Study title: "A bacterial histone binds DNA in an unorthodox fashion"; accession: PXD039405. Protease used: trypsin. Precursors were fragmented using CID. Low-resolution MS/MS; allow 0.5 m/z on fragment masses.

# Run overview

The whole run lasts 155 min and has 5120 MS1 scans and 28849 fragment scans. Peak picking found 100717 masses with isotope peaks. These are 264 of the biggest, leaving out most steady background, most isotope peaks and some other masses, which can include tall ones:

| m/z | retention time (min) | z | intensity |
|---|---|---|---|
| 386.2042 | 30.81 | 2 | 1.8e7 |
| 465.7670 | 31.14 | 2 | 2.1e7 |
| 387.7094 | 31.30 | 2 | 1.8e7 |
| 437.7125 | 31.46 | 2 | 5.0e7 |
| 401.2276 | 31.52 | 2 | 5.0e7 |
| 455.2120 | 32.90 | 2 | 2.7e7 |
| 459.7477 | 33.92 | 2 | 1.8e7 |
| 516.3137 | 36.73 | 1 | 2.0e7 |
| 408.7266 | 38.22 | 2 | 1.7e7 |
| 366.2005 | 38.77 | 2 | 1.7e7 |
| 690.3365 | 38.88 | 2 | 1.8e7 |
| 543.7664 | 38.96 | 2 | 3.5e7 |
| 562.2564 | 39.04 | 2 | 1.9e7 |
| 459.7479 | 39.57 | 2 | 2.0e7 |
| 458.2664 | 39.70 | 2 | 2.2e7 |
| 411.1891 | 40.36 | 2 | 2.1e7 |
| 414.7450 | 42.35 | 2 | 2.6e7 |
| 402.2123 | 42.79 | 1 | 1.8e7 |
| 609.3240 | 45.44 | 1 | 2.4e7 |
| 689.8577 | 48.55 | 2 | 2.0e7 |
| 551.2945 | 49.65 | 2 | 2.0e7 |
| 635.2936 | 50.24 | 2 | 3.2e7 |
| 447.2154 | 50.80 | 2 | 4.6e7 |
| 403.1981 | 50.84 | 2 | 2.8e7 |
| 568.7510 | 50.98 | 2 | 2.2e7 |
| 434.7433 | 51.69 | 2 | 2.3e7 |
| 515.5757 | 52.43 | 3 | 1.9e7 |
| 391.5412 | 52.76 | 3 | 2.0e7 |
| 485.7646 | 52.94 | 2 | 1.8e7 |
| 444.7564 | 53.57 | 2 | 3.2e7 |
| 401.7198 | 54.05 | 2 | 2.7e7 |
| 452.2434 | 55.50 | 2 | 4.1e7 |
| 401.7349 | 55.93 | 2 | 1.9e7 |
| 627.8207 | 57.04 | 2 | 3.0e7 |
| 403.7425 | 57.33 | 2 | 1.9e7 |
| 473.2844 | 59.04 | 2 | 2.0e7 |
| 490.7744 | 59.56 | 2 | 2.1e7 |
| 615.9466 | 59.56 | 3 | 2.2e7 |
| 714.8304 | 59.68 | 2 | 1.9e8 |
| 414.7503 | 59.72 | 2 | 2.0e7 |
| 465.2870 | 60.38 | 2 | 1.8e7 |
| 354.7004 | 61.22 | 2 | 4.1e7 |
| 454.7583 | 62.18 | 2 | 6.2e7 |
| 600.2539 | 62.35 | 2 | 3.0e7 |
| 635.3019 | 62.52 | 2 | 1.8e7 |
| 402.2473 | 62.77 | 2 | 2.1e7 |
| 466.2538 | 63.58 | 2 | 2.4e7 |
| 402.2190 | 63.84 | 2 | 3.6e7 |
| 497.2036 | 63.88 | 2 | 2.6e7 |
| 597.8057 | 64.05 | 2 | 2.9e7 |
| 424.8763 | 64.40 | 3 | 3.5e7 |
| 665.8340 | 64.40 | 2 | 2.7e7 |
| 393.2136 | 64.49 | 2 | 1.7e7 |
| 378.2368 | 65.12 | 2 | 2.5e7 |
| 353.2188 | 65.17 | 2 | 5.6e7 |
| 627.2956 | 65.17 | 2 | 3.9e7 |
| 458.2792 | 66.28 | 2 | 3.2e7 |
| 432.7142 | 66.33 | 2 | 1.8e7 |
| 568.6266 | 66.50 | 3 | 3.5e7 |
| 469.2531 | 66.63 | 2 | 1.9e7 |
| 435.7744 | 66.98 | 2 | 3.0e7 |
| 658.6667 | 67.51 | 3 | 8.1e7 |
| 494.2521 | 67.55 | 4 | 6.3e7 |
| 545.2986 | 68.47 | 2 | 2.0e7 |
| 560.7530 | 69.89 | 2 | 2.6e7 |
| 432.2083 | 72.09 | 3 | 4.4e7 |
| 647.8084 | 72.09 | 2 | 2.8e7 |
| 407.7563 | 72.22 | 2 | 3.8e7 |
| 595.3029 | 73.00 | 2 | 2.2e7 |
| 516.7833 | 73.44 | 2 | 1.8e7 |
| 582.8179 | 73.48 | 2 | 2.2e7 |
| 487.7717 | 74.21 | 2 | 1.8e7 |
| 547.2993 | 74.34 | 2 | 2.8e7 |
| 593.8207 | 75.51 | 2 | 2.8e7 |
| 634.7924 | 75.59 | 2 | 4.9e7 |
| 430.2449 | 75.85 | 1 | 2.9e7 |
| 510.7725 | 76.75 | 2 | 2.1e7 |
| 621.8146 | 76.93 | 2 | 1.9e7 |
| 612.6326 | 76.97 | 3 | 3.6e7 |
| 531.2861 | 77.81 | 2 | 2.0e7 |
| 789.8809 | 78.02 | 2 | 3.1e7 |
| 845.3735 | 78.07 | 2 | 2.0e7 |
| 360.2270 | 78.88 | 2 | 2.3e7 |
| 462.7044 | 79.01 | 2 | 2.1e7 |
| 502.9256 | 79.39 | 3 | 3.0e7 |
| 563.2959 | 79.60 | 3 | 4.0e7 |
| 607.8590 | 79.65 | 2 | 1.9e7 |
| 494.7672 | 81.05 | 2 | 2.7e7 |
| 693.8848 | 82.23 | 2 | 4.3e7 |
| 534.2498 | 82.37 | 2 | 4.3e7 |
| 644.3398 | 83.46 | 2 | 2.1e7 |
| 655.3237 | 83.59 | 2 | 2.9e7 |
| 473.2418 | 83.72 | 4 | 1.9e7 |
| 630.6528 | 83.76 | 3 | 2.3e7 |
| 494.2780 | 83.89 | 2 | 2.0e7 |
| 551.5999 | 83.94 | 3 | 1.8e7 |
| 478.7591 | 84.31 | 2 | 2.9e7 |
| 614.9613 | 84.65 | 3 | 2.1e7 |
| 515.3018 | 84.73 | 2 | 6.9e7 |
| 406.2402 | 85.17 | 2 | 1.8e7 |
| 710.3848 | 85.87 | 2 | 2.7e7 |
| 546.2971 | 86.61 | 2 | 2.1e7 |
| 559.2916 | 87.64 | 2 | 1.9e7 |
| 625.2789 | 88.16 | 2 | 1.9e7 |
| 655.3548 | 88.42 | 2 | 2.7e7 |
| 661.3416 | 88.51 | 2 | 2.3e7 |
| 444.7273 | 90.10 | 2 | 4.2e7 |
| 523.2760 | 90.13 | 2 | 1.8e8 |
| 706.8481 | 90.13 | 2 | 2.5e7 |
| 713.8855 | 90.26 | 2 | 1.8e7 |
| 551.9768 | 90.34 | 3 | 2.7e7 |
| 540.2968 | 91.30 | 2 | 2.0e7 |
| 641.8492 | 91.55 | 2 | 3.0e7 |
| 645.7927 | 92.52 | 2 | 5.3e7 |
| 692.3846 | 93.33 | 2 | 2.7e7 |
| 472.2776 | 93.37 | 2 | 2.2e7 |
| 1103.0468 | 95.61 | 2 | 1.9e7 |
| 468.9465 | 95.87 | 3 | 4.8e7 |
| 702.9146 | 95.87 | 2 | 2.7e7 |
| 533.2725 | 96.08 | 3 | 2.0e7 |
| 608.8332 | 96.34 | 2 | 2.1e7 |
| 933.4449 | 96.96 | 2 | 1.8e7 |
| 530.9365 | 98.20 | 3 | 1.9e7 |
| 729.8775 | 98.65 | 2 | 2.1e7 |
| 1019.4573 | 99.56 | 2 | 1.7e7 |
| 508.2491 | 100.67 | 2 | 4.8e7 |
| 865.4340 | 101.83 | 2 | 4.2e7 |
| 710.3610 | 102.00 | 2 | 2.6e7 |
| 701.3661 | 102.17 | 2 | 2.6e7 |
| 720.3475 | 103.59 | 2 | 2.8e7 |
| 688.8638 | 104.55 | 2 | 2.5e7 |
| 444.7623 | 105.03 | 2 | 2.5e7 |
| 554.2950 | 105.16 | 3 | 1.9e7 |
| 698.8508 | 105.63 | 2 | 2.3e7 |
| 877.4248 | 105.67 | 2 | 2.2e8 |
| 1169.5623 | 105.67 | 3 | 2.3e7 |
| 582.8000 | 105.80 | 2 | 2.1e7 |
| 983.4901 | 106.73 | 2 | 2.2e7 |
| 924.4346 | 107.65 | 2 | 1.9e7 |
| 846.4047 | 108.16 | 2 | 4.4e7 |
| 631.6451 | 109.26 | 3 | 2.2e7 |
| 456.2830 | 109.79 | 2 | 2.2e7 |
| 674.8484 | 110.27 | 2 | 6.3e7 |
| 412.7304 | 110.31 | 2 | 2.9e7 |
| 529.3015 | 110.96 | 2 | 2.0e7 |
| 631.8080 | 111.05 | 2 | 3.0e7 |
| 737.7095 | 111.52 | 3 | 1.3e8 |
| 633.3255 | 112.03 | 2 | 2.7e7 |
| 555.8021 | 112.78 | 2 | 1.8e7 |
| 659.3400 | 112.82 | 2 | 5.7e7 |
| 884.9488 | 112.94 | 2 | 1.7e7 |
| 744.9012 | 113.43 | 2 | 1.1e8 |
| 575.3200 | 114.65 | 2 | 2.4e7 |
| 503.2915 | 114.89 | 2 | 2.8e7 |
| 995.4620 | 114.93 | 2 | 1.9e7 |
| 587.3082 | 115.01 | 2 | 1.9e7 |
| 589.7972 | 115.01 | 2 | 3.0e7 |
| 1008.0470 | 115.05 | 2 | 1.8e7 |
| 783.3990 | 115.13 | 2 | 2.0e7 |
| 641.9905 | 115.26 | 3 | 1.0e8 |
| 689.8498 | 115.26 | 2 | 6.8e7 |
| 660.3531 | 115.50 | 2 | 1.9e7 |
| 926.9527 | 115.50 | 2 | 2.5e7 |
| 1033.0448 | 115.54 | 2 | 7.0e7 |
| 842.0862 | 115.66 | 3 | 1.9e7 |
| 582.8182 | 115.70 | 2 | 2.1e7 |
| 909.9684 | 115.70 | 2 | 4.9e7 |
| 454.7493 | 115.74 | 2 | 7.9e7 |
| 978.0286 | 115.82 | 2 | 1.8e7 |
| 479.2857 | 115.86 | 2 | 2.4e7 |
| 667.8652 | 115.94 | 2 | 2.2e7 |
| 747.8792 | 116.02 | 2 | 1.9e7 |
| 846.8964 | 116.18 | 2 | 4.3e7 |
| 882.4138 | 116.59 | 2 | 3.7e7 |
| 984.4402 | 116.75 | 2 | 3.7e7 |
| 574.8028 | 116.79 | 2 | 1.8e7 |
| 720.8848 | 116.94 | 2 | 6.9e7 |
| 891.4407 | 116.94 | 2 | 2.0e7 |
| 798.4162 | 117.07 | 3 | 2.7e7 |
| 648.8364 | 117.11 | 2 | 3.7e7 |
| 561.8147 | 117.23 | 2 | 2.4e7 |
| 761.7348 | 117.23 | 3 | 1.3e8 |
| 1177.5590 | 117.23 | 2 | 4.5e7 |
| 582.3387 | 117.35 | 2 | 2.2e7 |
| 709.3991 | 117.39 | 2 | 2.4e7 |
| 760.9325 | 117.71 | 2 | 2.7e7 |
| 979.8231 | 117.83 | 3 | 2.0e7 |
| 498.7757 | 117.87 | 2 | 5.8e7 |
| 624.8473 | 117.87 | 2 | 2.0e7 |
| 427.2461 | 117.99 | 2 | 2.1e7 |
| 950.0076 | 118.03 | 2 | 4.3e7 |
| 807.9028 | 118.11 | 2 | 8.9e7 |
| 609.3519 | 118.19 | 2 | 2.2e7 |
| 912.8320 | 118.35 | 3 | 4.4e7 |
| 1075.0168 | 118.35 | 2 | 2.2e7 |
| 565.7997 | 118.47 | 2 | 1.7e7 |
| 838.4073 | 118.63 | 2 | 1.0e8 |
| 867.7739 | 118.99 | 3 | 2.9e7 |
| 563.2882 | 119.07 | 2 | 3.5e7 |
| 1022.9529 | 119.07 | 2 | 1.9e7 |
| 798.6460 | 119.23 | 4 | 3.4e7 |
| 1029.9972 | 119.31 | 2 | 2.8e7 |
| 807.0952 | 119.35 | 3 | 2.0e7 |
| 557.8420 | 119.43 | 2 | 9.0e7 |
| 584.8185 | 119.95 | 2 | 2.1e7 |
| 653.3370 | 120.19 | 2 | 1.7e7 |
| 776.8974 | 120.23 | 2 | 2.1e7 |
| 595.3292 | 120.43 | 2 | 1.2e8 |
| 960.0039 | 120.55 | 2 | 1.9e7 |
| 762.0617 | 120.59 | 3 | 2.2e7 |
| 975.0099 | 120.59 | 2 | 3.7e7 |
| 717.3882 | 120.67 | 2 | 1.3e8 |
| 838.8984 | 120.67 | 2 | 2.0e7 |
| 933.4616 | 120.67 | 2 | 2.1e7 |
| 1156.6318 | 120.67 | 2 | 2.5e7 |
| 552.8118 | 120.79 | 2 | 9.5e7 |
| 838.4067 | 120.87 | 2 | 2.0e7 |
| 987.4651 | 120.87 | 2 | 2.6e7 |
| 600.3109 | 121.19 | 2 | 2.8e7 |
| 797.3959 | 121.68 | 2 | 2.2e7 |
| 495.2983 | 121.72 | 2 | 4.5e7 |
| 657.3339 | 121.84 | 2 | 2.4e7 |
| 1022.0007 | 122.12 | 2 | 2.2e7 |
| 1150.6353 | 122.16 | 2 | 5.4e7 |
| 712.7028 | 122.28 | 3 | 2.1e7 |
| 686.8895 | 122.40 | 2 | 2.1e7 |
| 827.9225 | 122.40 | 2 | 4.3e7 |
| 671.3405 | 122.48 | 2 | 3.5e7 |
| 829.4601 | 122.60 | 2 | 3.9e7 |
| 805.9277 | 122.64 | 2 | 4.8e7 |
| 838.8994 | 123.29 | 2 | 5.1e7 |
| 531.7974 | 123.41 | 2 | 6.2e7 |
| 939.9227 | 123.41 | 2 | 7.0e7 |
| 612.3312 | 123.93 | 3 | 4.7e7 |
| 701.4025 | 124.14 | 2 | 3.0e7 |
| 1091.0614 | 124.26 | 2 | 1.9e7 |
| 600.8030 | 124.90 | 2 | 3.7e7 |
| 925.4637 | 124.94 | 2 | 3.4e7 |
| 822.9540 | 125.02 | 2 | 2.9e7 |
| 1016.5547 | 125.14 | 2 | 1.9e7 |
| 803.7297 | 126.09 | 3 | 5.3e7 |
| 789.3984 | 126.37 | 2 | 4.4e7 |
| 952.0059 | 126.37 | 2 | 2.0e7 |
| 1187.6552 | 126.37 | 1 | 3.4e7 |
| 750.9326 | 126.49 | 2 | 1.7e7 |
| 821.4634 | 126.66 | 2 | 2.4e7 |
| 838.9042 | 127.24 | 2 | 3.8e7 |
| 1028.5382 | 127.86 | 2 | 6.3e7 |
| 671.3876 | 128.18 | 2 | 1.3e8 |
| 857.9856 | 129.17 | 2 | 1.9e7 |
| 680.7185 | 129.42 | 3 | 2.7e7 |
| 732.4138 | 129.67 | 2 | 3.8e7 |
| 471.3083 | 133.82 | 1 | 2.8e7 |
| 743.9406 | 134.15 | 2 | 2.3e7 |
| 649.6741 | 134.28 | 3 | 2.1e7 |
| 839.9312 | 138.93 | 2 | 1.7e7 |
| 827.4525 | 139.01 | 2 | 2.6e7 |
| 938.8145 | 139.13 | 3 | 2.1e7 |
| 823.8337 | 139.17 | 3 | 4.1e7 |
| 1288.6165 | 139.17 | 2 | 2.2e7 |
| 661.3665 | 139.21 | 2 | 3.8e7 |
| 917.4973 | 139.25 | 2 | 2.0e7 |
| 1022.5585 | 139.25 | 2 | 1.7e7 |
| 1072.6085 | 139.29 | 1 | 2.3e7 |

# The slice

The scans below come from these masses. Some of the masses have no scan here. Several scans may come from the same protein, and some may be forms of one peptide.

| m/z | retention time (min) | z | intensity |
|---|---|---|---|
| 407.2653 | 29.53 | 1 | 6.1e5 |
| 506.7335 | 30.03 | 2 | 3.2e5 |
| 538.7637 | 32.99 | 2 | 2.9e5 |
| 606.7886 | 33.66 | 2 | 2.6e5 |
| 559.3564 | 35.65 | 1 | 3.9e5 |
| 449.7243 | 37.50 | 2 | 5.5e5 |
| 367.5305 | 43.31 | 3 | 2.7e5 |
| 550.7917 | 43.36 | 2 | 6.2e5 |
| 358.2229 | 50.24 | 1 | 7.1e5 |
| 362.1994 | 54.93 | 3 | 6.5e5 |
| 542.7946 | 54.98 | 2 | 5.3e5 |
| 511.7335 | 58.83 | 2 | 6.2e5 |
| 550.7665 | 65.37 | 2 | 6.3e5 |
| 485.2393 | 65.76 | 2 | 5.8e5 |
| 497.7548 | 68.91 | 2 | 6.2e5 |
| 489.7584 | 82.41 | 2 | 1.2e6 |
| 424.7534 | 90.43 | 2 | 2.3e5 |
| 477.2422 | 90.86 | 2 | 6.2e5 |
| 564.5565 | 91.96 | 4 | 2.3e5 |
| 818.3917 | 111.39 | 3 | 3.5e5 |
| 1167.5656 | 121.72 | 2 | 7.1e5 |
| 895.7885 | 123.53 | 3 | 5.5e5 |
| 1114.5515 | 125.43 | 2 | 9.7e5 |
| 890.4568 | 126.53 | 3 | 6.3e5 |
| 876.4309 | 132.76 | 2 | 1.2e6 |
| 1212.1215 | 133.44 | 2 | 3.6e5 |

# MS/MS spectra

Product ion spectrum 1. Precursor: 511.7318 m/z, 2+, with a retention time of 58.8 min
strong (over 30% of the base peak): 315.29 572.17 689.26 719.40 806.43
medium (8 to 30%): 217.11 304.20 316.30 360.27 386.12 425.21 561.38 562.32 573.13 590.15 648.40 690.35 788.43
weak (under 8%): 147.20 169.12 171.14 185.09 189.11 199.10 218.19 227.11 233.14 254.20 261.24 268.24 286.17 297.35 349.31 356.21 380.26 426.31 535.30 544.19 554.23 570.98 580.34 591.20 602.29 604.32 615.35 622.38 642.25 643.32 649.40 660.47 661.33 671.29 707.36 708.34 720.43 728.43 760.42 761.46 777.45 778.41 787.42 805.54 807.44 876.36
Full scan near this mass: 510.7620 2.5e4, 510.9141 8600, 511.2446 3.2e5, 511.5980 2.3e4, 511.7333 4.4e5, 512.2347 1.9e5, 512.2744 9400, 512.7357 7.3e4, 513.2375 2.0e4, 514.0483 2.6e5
Assignment: SESPSWMAK
P(correct): 0.99
Close rivals: -
Annotation:
147.20	y1
218.19	y2
349.31	y3
535.30	y4
622.38	y5
719.40	y6
360.27	y6(2+)
806.43	y7
217.11	b2
304.20	b3
876.36	b8
604.32	y5-18
788.43	y7-18
199.10	b2-18
286.17	b3-18
787.42	b7-18
189.11	a2
720.43	y6 isotope
807.44	y7 isotope

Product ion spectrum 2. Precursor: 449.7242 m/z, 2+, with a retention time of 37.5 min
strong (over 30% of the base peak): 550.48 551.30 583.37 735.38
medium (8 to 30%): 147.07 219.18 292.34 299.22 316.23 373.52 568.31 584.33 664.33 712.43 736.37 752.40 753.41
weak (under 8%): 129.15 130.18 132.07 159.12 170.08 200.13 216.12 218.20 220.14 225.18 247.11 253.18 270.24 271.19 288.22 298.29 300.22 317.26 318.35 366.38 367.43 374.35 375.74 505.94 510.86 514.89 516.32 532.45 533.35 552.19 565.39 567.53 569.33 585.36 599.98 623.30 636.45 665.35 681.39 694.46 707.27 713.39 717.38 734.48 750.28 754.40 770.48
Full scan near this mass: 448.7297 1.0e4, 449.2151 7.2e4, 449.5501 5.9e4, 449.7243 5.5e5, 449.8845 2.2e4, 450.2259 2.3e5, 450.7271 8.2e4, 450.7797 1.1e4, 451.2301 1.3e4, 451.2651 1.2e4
Assignment: WEHDLAK
P(correct): 0.99
Close rivals: -
Annotation:
147.07	y1
218.20	y2
583.37	y5
292.34	y5(2+)
712.43	y6
316.23	b2
568.31	b4
681.39	b5
752.40	b6
129.15	y1-18
130.18	y1-17
565.39	y5-18
694.46	y6-18
664.33	b5-17
734.48	b6-18
288.22	a2
569.33	b4 isotope
584.33	y5 isotope
665.35	b5-17 isotope
713.39	y6 isotope

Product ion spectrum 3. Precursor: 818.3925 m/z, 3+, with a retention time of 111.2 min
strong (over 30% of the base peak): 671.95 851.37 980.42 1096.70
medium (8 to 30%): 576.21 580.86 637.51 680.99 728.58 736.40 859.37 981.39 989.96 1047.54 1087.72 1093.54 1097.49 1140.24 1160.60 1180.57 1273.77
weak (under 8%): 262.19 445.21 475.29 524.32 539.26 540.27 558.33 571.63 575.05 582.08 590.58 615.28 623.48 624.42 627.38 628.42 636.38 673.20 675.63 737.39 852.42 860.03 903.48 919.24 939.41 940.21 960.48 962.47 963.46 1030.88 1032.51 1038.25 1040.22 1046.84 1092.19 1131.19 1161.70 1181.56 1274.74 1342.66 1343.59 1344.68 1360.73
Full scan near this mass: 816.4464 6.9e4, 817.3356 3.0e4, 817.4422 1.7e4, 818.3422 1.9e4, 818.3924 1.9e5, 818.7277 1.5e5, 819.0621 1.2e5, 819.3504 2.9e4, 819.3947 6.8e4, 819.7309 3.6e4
Assignment: LFIDREEEGAISIEDC(cam)TNVSR
P(correct): 0.99
Close rivals: -
Annotation:
262.19	y2
475.29	y4
576.21	y5
736.40	y6
851.37	y7
980.42	y8
1093.54	y9
1180.57	y10
903.48	b7
1032.51	b8
1160.60	b10
580.86	b10(2+)
1273.77	b11
637.51	b11(2+)
1360.73	b12
680.99	b12(2+)
859.37	b15(2+)
939.41	b16(2+)
989.96	b17(2+)
1096.70	b19(2+)
1140.24	b20(2+)
558.33	y5-18
962.47	y8-18
963.46	y8-17
627.38	b5-18
1342.66	b12-18
671.95	b12-18(2+)
728.58	b13-18(2+)
1087.72	b19-18(2+)
852.42	y7 isotope
981.39	y8 isotope
1161.70	b10 isotope
1181.56	y10 isotope
1274.74	b11 isotope
1343.59	b12-18 isotope

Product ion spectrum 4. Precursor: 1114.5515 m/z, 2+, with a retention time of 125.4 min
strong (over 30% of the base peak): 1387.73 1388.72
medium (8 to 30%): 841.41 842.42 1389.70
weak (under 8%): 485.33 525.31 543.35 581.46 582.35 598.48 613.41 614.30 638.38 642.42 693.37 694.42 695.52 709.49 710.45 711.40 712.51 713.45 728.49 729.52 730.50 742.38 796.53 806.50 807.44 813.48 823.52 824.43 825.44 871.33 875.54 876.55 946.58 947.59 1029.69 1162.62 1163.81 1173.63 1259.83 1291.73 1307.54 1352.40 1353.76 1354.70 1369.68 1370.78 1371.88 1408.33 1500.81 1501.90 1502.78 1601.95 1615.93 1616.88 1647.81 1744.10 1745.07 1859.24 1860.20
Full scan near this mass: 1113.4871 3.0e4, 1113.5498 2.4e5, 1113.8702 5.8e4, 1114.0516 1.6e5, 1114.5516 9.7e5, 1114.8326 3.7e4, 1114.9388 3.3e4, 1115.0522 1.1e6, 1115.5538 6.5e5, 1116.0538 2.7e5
Assignment: AQVADQDIPQDTAFFSALYK
P(correct): 0.99
Close rivals: -
Annotation:
581.46	y5
875.54	y7
946.58	y8
1387.73	y12
1615.93	y14
841.41	b8
1647.81	b15
823.52	b8-18
824.43	b8-17
813.48	a8
582.35	y5 isotope
825.44	b8-17 isotope
842.42	b8 isotope
876.55	y7 isotope
947.59	y8 isotope
1388.72	y12 isotope

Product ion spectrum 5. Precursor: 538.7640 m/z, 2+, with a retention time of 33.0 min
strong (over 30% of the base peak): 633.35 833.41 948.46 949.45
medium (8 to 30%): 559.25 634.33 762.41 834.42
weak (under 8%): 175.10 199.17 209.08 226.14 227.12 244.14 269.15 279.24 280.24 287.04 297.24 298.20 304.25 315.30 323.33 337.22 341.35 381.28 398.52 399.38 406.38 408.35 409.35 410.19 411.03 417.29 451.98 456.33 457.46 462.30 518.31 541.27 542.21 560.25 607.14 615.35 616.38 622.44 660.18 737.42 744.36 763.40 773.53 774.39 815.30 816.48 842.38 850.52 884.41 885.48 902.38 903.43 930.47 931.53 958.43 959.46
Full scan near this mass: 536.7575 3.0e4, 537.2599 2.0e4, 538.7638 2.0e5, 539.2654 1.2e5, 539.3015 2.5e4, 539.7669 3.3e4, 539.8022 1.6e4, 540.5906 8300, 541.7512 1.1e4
Assignment: KDAEDTLER
P(correct): 0.99
Close rivals: -
Annotation:
175.10	y1
304.25	y2
417.29	y3
518.31	y4
633.35	y5
762.41	y6
833.41	y7
948.46	y8
244.14	b2
315.30	b3
559.25	b5
773.53	b7
902.38	b8
930.47	y8-18
226.14	b2-18
298.20	b3-17
541.27	b5-18
542.21	b5-17
884.41	b8-18
560.25	b5 isotope
634.33	y5 isotope
763.40	y6 isotope
774.39	b7 isotope
834.42	y7 isotope
903.43	b8 isotope
949.45	y8 isotope

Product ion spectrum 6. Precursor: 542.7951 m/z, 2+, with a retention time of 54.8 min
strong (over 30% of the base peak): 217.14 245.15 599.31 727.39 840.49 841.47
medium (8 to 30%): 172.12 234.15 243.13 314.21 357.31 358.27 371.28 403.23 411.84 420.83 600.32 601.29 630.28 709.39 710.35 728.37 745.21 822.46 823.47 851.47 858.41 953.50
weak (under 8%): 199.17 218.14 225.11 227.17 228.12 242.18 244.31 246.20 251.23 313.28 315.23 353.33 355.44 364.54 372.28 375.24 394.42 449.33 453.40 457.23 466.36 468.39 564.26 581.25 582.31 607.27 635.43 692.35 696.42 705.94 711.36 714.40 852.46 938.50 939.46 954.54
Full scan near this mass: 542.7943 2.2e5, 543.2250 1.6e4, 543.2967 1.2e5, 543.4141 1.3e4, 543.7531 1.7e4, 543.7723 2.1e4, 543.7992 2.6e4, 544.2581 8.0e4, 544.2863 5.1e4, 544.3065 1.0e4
Assignment: MLIQDIHSK
P(correct): 0.99
Close rivals: -
Annotation:
234.15	y2
371.28	y3
243.13	y4(2+)
599.31	y5
727.39	y6
840.49	y7
420.83	y7(2+)
953.50	y8
245.15	b2
358.27	b3
714.40	b6
851.47	b7
938.50	b8
466.36	y4-18
581.25	y5-18
709.39	y6-18
822.46	y7-18
411.84	y7-18(2+)
227.17	b2-18
696.42	b6-18
217.14	a2
372.28	y3 isotope
600.32	y5 isotope
728.37	y6 isotope
841.47	y7 isotope
852.46	b7 isotope
939.46	b8 isotope
954.54	y8 isotope

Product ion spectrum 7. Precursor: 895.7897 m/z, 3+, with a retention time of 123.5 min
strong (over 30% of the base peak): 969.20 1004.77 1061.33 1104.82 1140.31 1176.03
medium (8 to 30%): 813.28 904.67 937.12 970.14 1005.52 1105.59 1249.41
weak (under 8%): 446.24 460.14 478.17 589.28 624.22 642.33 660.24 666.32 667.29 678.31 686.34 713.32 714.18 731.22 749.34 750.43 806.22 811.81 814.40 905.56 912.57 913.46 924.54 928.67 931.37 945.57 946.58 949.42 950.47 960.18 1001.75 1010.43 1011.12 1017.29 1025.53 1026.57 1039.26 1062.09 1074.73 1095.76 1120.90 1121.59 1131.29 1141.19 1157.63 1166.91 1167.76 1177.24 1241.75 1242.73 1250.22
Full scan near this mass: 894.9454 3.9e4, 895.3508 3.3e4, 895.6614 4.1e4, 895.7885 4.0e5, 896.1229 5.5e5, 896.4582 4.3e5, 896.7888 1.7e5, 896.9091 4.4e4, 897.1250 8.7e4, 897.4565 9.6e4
Assignment: STM(ox)AASLAEAPTLRDELVFGYLEGK
P(correct): 0.99
Close rivals: -
Annotation:
446.24	y4
666.32	y6
813.28	y7
912.57	y8
1025.53	y9
713.32	y12(2+)
904.67	y16(2+)
969.20	y17(2+)
1004.77	y18(2+)
1061.33	y19(2+)
1104.82	y20(2+)
1140.31	y21(2+)
1176.03	y22(2+)
1249.41	y23(2+)
478.17	b5
678.31	b7
749.34	b8
949.42	b10
937.12	b18(2+)
1241.75	b23(2+)
460.14	b5-18
660.24	b7-18
931.37	b10-18
667.29	y6 isotope
814.40	y7 isotope
950.47	b10 isotope
1026.57	y9 isotope

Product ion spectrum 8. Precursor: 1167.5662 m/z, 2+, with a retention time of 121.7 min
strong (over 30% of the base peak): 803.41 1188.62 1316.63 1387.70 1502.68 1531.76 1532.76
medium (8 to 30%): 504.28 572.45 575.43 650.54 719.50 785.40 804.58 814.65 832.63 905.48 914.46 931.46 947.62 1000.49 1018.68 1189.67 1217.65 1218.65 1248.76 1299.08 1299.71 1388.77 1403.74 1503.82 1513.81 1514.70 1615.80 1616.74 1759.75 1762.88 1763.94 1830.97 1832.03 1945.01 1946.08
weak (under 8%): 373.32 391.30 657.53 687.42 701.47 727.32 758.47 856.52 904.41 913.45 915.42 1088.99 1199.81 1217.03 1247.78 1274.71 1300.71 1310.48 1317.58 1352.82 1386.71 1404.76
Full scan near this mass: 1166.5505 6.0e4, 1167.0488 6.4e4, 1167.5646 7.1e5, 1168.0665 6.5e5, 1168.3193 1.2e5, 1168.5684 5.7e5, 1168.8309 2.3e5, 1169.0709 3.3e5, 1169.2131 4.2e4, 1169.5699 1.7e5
Assignment: IESLEFIDAQAGEQPMAIEDK
P(correct): 0.99
Close rivals: -
Annotation:
391.30	y3
504.28	y4
575.43	y5
803.41	y7
931.46	y8
1188.62	y11
1316.63	y12
1387.70	y13
1502.68	y14
1615.80	y15
1762.88	y16
572.45	b5
719.50	b6
832.63	b7
947.62	b8
1018.68	b9
1217.65	b11
1274.71	b12
1403.74	b13
1531.76	b14
1759.75	b16
1830.97	b17
373.32	y3-18
785.40	y7-18
913.45	y8-18
914.46	y8-17
1299.71	y12-17
701.47	b6-18
1000.49	b9-18
1199.81	b11-18
1386.71	b13-17
1513.81	b14-18
804.58	y7 isotope
915.42	y8-17 isotope
1189.67	y11 isotope
1218.65	b11 isotope
1300.71	y12-17 isotope
1317.58	y12 isotope
1388.77	y13 isotope
1404.76	b13 isotope
1503.82	y14 isotope
1532.76	b14 isotope
1616.74	y15 isotope
1763.94	y16 isotope
1832.03	b17 isotope

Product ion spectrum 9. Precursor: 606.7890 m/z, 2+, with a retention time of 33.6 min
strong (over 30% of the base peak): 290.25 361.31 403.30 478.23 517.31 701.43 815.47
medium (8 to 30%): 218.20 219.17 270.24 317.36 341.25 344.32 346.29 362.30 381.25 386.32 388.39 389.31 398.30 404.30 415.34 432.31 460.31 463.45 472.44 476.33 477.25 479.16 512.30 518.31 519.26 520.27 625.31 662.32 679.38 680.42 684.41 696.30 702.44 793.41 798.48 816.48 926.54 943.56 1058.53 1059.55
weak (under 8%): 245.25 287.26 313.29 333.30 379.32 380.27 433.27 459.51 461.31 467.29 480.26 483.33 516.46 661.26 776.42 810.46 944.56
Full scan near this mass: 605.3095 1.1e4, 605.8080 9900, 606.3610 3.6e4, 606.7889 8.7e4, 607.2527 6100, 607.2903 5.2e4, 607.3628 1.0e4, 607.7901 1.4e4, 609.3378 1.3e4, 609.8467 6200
Assignment: GPDQNLANGGNR
P(correct): 0.99
Close rivals: -
Annotation:
346.29	y3
403.30	y4
517.31	y5
701.43	y7
815.47	y8
943.56	y9
472.44	y9(2+)
1058.53	y10
270.24	b3
398.30	b4
512.30	b5
625.31	b6
696.30	b7
810.46	b8
684.41	y7-17
798.48	y8-17
926.54	y9-17
380.27	b4-18
381.25	b4-17
679.38	b7-17
793.41	b8-17
404.30	y4 isotope
518.31	y5 isotope
680.42	b7-17 isotope
702.44	y7 isotope
816.48	y8 isotope
944.56	y9 isotope
1059.55	y10 isotope

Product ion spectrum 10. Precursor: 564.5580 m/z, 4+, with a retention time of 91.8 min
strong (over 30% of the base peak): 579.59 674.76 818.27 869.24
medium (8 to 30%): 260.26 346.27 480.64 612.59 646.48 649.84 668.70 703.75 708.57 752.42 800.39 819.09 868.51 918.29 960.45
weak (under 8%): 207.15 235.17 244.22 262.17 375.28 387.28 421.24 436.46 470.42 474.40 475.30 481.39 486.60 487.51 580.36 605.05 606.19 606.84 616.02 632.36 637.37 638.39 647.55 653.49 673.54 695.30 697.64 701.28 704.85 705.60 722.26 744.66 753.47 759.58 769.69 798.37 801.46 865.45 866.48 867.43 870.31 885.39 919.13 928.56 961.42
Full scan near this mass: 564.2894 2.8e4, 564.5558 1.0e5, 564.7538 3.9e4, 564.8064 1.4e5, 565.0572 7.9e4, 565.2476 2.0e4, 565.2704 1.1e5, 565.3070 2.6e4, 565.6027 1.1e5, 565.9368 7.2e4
Assignment: no peptide assigned

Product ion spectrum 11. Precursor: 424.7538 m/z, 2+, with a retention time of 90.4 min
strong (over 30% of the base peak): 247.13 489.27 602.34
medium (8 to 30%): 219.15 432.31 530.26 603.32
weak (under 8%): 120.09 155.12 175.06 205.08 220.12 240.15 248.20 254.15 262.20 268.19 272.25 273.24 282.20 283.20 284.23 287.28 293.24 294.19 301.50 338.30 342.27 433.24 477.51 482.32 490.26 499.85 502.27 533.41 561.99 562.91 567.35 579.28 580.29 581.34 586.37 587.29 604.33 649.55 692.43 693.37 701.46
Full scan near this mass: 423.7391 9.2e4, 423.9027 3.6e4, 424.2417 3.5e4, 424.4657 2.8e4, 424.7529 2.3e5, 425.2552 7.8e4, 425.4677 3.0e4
Assignment: FVIGLGSR
P(correct): 0.99
Close rivals: -
Annotation:
175.06	y1
432.31	y4
489.27	y5
602.34	y6
247.13	b2
530.26	b5
587.29	b6
219.15	a2
502.27	a5
433.24	y4 isotope
490.26	y5 isotope
603.32	y6 isotope

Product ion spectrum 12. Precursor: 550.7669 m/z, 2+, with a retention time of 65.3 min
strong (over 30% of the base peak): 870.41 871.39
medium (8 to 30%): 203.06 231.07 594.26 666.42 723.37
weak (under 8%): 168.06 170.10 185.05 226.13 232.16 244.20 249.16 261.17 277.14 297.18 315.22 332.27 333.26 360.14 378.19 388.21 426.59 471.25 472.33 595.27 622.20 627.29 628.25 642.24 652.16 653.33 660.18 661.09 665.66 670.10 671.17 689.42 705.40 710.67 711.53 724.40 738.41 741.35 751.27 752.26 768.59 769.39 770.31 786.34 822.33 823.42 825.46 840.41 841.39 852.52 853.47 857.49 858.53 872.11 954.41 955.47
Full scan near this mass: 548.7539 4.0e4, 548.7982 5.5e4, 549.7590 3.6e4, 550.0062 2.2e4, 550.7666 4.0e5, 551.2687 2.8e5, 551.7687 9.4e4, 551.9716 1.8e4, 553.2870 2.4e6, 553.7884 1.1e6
Assignment: TEFEYVANK
P(correct): 0.99
Close rivals: -
Annotation:
261.17	y2
332.27	y3
594.26	y5
723.37	y6
870.41	y7
231.07	b2
378.19	b3
769.39	b6
840.41	b7
360.14	b3-18
652.16	b5-18
751.27	b6-18
203.06	a2
595.27	y5 isotope
653.33	b5-18 isotope
724.40	y6 isotope
752.26	b6-18 isotope
770.31	b6 isotope
841.39	b7 isotope
871.39	y7 isotope

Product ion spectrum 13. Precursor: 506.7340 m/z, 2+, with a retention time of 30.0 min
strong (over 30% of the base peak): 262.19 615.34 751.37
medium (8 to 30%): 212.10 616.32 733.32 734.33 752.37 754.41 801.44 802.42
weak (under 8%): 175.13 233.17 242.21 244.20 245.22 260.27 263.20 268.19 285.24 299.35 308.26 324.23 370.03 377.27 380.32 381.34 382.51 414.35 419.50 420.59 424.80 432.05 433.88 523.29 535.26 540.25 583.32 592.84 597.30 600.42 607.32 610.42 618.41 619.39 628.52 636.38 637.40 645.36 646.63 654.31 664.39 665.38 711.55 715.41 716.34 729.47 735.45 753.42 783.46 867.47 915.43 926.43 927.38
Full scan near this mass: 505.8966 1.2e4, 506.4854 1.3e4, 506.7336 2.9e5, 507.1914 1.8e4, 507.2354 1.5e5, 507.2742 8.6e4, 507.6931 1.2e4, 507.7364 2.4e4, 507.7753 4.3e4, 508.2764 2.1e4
Assignment: PNWHTDSR
P(correct): 0.99
Close rivals: -
Annotation:
175.13	y1
262.19	y2
377.27	y3
615.34	y5
801.44	y6
915.43	y7
212.10	b2
535.26	b4
636.38	b5
751.37	b6
244.20	y2-18
245.22	y2-17
597.30	y5-18
783.46	y6-18
381.34	b3-17
618.41	b5-18
733.32	b6-18
616.32	y5 isotope
752.37	b6 isotope
802.42	y6 isotope

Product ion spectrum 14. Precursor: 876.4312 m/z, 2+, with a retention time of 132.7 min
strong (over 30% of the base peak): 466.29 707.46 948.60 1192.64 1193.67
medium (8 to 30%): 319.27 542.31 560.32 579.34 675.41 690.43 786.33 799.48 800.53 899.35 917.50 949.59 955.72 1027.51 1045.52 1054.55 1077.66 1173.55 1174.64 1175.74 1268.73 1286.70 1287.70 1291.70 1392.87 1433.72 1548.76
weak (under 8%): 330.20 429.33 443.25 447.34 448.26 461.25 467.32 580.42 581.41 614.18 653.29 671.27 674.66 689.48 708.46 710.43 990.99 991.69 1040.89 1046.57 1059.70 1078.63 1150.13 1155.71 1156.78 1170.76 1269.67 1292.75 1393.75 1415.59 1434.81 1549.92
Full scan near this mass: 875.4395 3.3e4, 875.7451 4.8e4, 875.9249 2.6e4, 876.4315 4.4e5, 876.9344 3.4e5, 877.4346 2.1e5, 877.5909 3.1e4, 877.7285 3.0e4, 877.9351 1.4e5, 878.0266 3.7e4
Assignment: LDMTVDELQQIFDGK
P(correct): 0.99
Close rivals: -
Annotation:
319.27	y3
466.29	y4
579.34	y5
707.46	y6
948.60	y8
1077.66	y9
1192.64	y10
1291.70	y11
1392.87	y12
461.25	b4
560.32	b5
675.41	b6
917.50	b8
1045.52	b9
1173.55	b10
1286.70	b11
1433.72	b12
1548.76	b13
448.26	y4-18
689.48	y6-18
690.43	y6-17
1059.70	y9-18
443.25	b4-18
542.31	b5-18
786.33	b7-18
1027.51	b9-18
1155.71	b10-18
1268.73	b11-18
467.32	y4 isotope
580.42	y5 isotope
708.46	y6 isotope
949.59	y8 isotope
1046.57	b9 isotope
1078.63	y9 isotope
1156.78	b10-18 isotope
1193.67	y10 isotope
1287.70	b11 isotope
1292.75	y11 isotope
1393.75	y12 isotope
1434.81	b12 isotope
1549.92	b13 isotope

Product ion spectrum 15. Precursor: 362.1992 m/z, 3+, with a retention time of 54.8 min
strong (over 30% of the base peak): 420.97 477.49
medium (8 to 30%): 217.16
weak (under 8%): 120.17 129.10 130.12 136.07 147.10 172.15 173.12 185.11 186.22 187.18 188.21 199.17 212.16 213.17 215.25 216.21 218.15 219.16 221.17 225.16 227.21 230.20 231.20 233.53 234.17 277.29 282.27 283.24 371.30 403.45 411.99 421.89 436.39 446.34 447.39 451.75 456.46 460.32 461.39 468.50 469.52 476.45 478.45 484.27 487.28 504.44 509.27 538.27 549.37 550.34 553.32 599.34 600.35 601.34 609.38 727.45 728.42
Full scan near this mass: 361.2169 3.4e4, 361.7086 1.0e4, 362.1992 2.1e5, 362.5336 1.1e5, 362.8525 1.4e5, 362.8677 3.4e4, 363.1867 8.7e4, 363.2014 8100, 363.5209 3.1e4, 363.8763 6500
Same neutral mass as scan 6, at another charge and at about the same time. The peaks in common include scan 6's y2, y3, y5, y6 and y7(2+).
Assignment: MLIQDIHSK
P(correct): 0.99
Close rivals: -
Annotation:
147.10	y1
234.17	y2
371.30	y3
599.34	y5
727.45	y6
420.97	y7(2+)
477.49	y8(2+)
601.34	b5
129.10	y1-18
216.21	y2-18
227.21	b2-18
217.16	a2 or y2-17
600.35	y5 isotope
728.42	y6 isotope

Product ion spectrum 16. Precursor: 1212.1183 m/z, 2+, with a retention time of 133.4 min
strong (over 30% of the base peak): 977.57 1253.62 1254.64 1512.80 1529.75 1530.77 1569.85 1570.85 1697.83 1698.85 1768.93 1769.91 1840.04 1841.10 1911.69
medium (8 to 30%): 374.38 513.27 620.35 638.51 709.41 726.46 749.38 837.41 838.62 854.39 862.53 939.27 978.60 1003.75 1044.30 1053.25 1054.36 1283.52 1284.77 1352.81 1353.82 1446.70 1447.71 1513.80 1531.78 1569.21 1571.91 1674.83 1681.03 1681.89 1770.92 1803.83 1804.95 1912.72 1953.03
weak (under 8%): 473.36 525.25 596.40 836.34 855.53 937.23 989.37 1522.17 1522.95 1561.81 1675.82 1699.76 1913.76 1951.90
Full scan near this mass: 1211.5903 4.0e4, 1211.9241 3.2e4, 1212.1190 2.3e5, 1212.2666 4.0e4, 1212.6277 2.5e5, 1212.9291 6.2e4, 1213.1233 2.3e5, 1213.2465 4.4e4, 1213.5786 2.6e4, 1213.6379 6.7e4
Assignment: IANDVAAAQGC(cam)VLYDIEFVGLGK
P(correct): 0.99
Close rivals: -
Annotation:
374.38	y4
473.36	y5
620.35	y6
749.38	y7
862.53	y8
977.57	y9
1253.62	y11
1352.81	y12
1512.80	y13
1569.85	y14
1697.83	y15
1768.93	y16
1840.04	y17
513.27	b5
726.46	b8
854.39	b9
1283.52	b13
1446.70	b14
1561.81	b15
1674.83	b16
1803.83	b17
709.41	b8-17
836.34	b9-18
837.41	b9-17
855.53	b9 isotope
978.60	y9 isotope
1254.64	y11 isotope
1353.82	y12 isotope
1447.71	b14 isotope
1513.80	y13 isotope
1570.85	y14 isotope
1675.82	b16 isotope
1698.85	y15 isotope
1769.91	y16 isotope
1841.10	y17 isotope

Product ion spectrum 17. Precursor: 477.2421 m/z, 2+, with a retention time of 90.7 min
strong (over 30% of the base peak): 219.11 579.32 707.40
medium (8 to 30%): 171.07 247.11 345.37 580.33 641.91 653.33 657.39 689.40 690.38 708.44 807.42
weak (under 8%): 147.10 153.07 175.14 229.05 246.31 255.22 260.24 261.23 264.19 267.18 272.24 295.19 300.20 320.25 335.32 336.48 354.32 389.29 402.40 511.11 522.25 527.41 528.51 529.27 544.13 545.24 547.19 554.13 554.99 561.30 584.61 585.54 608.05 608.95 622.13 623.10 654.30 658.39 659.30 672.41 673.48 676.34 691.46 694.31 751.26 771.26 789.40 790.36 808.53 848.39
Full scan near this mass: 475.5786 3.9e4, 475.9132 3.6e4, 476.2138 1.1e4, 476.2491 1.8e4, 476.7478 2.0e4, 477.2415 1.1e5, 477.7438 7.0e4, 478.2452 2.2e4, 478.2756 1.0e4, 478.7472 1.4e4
Assignment: DMQTAFLK
P(correct): 0.95
Close rivals: -
Annotation:
147.10	y1
260.24	y2
579.32	y5
707.40	y6
247.11	b2
547.19	b5
694.31	b6
807.42	b7
389.29	y3-18
561.30	y5-18
689.40	y6-18
345.37	y6-18(2+)
229.05	b2-18
529.27	b5-18
676.34	b6-18
789.40	b7-18
219.11	a2
580.33	y5 isotope
708.44	y6 isotope
808.53	b7 isotope

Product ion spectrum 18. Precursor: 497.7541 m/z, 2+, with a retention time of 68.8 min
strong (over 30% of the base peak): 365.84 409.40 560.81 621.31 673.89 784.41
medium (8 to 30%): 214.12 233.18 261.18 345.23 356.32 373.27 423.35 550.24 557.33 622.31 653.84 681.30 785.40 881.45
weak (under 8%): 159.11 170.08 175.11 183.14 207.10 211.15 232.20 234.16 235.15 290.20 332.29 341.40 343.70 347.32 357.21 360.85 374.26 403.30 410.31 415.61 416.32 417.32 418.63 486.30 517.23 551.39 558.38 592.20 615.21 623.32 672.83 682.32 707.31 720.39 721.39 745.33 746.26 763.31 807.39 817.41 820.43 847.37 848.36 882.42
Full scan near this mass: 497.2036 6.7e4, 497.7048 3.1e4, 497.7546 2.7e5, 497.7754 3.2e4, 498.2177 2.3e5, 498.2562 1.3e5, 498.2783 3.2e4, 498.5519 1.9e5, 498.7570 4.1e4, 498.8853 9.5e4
Assignment: IPYAM(ox)IDR
P(correct): 0.99
Close rivals: -
Annotation:
175.11	y1
290.20	y2
403.30	y3
550.24	y4
621.31	y5
784.41	y6
881.45	y7
211.15	b2
374.26	b3
820.43	b7
356.32	b3-18
183.14	a2
551.39	y4 isotope
622.31	y5 isotope
785.40	y6 isotope
882.42	y7 isotope

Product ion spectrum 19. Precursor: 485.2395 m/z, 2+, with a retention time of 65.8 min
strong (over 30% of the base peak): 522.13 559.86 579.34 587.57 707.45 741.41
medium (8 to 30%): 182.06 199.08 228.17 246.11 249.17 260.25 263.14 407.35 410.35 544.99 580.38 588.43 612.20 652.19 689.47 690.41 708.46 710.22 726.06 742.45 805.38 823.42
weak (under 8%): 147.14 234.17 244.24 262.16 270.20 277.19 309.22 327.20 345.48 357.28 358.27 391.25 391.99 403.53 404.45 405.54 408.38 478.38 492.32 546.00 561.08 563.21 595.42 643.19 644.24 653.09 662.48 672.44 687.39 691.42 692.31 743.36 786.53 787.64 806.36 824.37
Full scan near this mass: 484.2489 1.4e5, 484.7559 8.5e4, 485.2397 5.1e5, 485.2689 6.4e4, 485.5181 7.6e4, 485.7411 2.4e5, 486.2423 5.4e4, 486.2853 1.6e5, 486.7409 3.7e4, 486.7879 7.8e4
Compared with scan 17, the neutral mass is about 15.99 Da heavier. The peaks in common include that scan's y1, y2, y5 and y6. Moved by the same mass: that scan's b2 to 263.14, b5 to 563.21, b6 to 710.22, b7 to 823.42.
Assignment: DM(ox)QTAFLK
P(correct): 0.99
Close rivals: -
Annotation:
147.14	y1
260.25	y2
407.35	y3
478.38	y4
579.34	y5
707.45	y6
263.14	b2
391.25	b3
492.32	b4
563.21	b5
710.22	b6
823.42	b7
689.47	y6-18
690.41	y6-17
246.11	b2-17
805.38	b7-18
408.38	y3 isotope
580.38	y5 isotope
691.42	y6-17 isotope
708.46	y6 isotope
824.37	b7 isotope

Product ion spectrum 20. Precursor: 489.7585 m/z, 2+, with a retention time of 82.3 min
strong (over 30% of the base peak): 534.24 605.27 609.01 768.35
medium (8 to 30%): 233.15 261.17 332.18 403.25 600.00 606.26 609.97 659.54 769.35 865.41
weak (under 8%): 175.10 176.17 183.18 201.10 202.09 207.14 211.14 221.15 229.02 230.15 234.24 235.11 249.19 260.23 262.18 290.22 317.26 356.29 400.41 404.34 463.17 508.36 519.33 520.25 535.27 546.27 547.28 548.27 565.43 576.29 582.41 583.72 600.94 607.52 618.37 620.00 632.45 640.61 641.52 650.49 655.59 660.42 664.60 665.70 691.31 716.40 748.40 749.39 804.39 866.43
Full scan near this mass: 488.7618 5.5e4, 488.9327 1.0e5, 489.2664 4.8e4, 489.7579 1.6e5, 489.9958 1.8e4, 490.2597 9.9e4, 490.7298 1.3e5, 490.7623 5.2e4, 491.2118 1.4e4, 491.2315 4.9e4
Compared with scan 18, the neutral mass is about 15.99 Da lighter. Shared peaks include that scan's b2, y1, y2 and y3. Shifted by that mass: scan 18's b7 to 804.39, y4 to 534.24, y5 to 605.27, y6 to 768.35, y7 to 865.41.
Assignment: IPYAMIDR
P(correct): 0.99
Close rivals: -
Annotation:
175.10	y1
290.22	y2
403.25	y3
534.24	y4
605.27	y5
768.35	y6
865.41	y7
211.14	b2
576.29	b5
804.39	b7
183.18	a2
404.34	y3 isotope
535.27	y4 isotope
606.26	y5 isotope
769.35	y6 isotope
866.43	y7 isotope

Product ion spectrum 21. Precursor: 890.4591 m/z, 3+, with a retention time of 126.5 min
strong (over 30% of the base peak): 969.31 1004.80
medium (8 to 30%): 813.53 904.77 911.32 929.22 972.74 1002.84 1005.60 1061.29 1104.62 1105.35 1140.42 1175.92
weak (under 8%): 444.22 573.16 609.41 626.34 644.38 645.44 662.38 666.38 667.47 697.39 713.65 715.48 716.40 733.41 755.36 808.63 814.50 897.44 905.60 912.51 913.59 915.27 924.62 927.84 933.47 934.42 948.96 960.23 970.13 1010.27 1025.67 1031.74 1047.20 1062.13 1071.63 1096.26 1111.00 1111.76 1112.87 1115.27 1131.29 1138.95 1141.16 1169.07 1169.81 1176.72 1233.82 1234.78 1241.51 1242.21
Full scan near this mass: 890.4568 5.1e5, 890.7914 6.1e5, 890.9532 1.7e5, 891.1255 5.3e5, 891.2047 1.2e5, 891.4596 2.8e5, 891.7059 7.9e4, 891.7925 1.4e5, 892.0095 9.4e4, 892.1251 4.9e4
Relative to scan 7, the neutral mass is about 15.99 Da lighter. Recurring here: that scan's y9, y16(2+), y17(2+), y18(2+), y19(2+), y20(2+), y21(2+) and y22(2+). Moved by the same mass, divided by the ion's charge: scan 7's b7 to 662.38, b8 to 733.41, b10 to 933.47, b18(2+) to 929.22.
Assignment: STMAASLAEAPTLRDELVFGYLEGK
P(correct): 0.99
Close rivals: -
Annotation:
609.41	y5
666.38	y6
813.53	y7
1025.67	y9
904.77	y16(2+)
969.31	y17(2+)
1004.80	y18(2+)
1061.29	y19(2+)
1104.62	y20(2+)
1140.42	y21(2+)
1175.92	y22(2+)
662.38	b7
733.41	b8
933.47	b10
929.22	b18(2+)
1002.84	b19(2+)
444.22	b5-18
667.47	y6 isotope
814.50	y7 isotope
934.42	b10 isotope

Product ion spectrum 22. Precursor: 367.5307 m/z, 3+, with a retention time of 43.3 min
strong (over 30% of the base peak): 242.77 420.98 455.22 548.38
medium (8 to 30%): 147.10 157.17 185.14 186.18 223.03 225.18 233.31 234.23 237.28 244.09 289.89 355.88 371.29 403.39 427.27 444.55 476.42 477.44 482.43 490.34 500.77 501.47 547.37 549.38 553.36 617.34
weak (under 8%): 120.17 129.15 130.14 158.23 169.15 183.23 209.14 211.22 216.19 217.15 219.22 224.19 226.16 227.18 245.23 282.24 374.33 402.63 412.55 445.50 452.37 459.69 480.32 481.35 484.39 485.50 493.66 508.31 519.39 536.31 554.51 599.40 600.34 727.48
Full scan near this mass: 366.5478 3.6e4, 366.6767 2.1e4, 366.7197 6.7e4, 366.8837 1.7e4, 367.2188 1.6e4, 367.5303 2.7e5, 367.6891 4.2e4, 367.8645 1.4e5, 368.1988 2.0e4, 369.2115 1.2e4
Relative to scan 15, this peptide measures about 15.99 Da heavier. Recurring here: scan 15's y1, y3, y6, y7(2+) and y8(2+). Moved by the same mass: that scan's b5 to 617.34.
Assignment: M(ox)LIQDIHSK
P(correct): 0.99
Close rivals: -
Annotation:
147.10	y1
371.29	y3
186.18	y3(2+)
242.77	y4(2+)
727.48	y6
420.98	y7(2+)
477.44	y8(2+)
374.33	b3
617.34	b5
129.15	y1-18
216.19	y2-18
120.17	a1
233.31	a2

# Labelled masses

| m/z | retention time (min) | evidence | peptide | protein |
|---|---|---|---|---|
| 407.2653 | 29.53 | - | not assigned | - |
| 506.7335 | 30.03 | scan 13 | PNWHTDSR | wbpG |
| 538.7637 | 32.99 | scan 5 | KDAEDTLER | wbpG |
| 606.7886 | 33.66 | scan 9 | GPDQNLANGGNR | Uncharacterized protein (Q6MNK8) |
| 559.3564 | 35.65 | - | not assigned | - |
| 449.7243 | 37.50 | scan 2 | WEHDLAK | Uncharacterized protein (Q6MNK8) |
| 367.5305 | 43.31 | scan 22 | M(ox)LIQDIHSK | wbpG |
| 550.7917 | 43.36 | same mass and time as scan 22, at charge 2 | M(ox)LIQDIHSK | wbpG |
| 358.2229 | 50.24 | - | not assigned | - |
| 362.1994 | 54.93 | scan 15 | MLIQDIHSK | wbpG |
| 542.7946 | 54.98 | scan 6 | MLIQDIHSK | wbpG |
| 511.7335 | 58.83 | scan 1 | SESPSWMAK | rimP |
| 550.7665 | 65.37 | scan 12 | TEFEYVANK | wbpG |
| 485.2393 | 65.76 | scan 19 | DM(ox)QTAFLK | wbpG |
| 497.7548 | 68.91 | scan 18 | IPYAM(ox)IDR | rimP |
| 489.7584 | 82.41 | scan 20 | IPYAMIDR | rimP |
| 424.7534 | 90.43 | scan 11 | FVIGLGSR | wbpG |
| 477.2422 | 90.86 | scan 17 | DMQTAFLK | wbpG |
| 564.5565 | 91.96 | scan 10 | not assigned | - |
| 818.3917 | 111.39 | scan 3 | LFIDREEEGAISIEDC(cam)TNVSR | rimP |
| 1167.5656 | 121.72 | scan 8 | IESLEFIDAQAGEQPMAIEDK | Uncharacterized protein (Q6MNK8) |
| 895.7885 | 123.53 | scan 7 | STM(ox)AASLAEAPTLRDELVFGYLEGK | Uncharacterized protein (Q6MNK8) |
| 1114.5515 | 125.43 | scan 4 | AQVADQDIPQDTAFFSALYK | wbpG |
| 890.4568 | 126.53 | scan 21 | STMAASLAEAPTLRDELVFGYLEGK | Uncharacterized protein (Q6MNK8) |
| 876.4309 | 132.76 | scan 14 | LDMTVDELQQIFDGK | wbpG |
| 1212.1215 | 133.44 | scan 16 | IANDVAAAQGC(cam)VLYDIEFVGLGK | rimP |

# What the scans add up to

- Scans 1, 3, 16, 18 and 20: 4 peptides of Ribosome maturation factor RimP (rimP, Q6MMS8). These scans cover residues 2-10, 14-36, 42-62 and 154-161 of its 174 residues.
- Scans 2, 7, 8, 9 and 21: 4 peptides of Uncharacterized protein (Bd1240, Q6MNK8). These scans cover residues 51-62, 78-84, 91-115 and 125-145 of its 205 residues.
- Scans 4, 5, 6, 11, 12, 13, 14, 15, 17, 19 and 22: 8 peptides of LPS biosynthesis protein WbpG (wbpG, Q6MME4). These scans cover residues 55-62, 151-178, 214-222, 263-271, 339-362 and 374-381 of its 394 residues.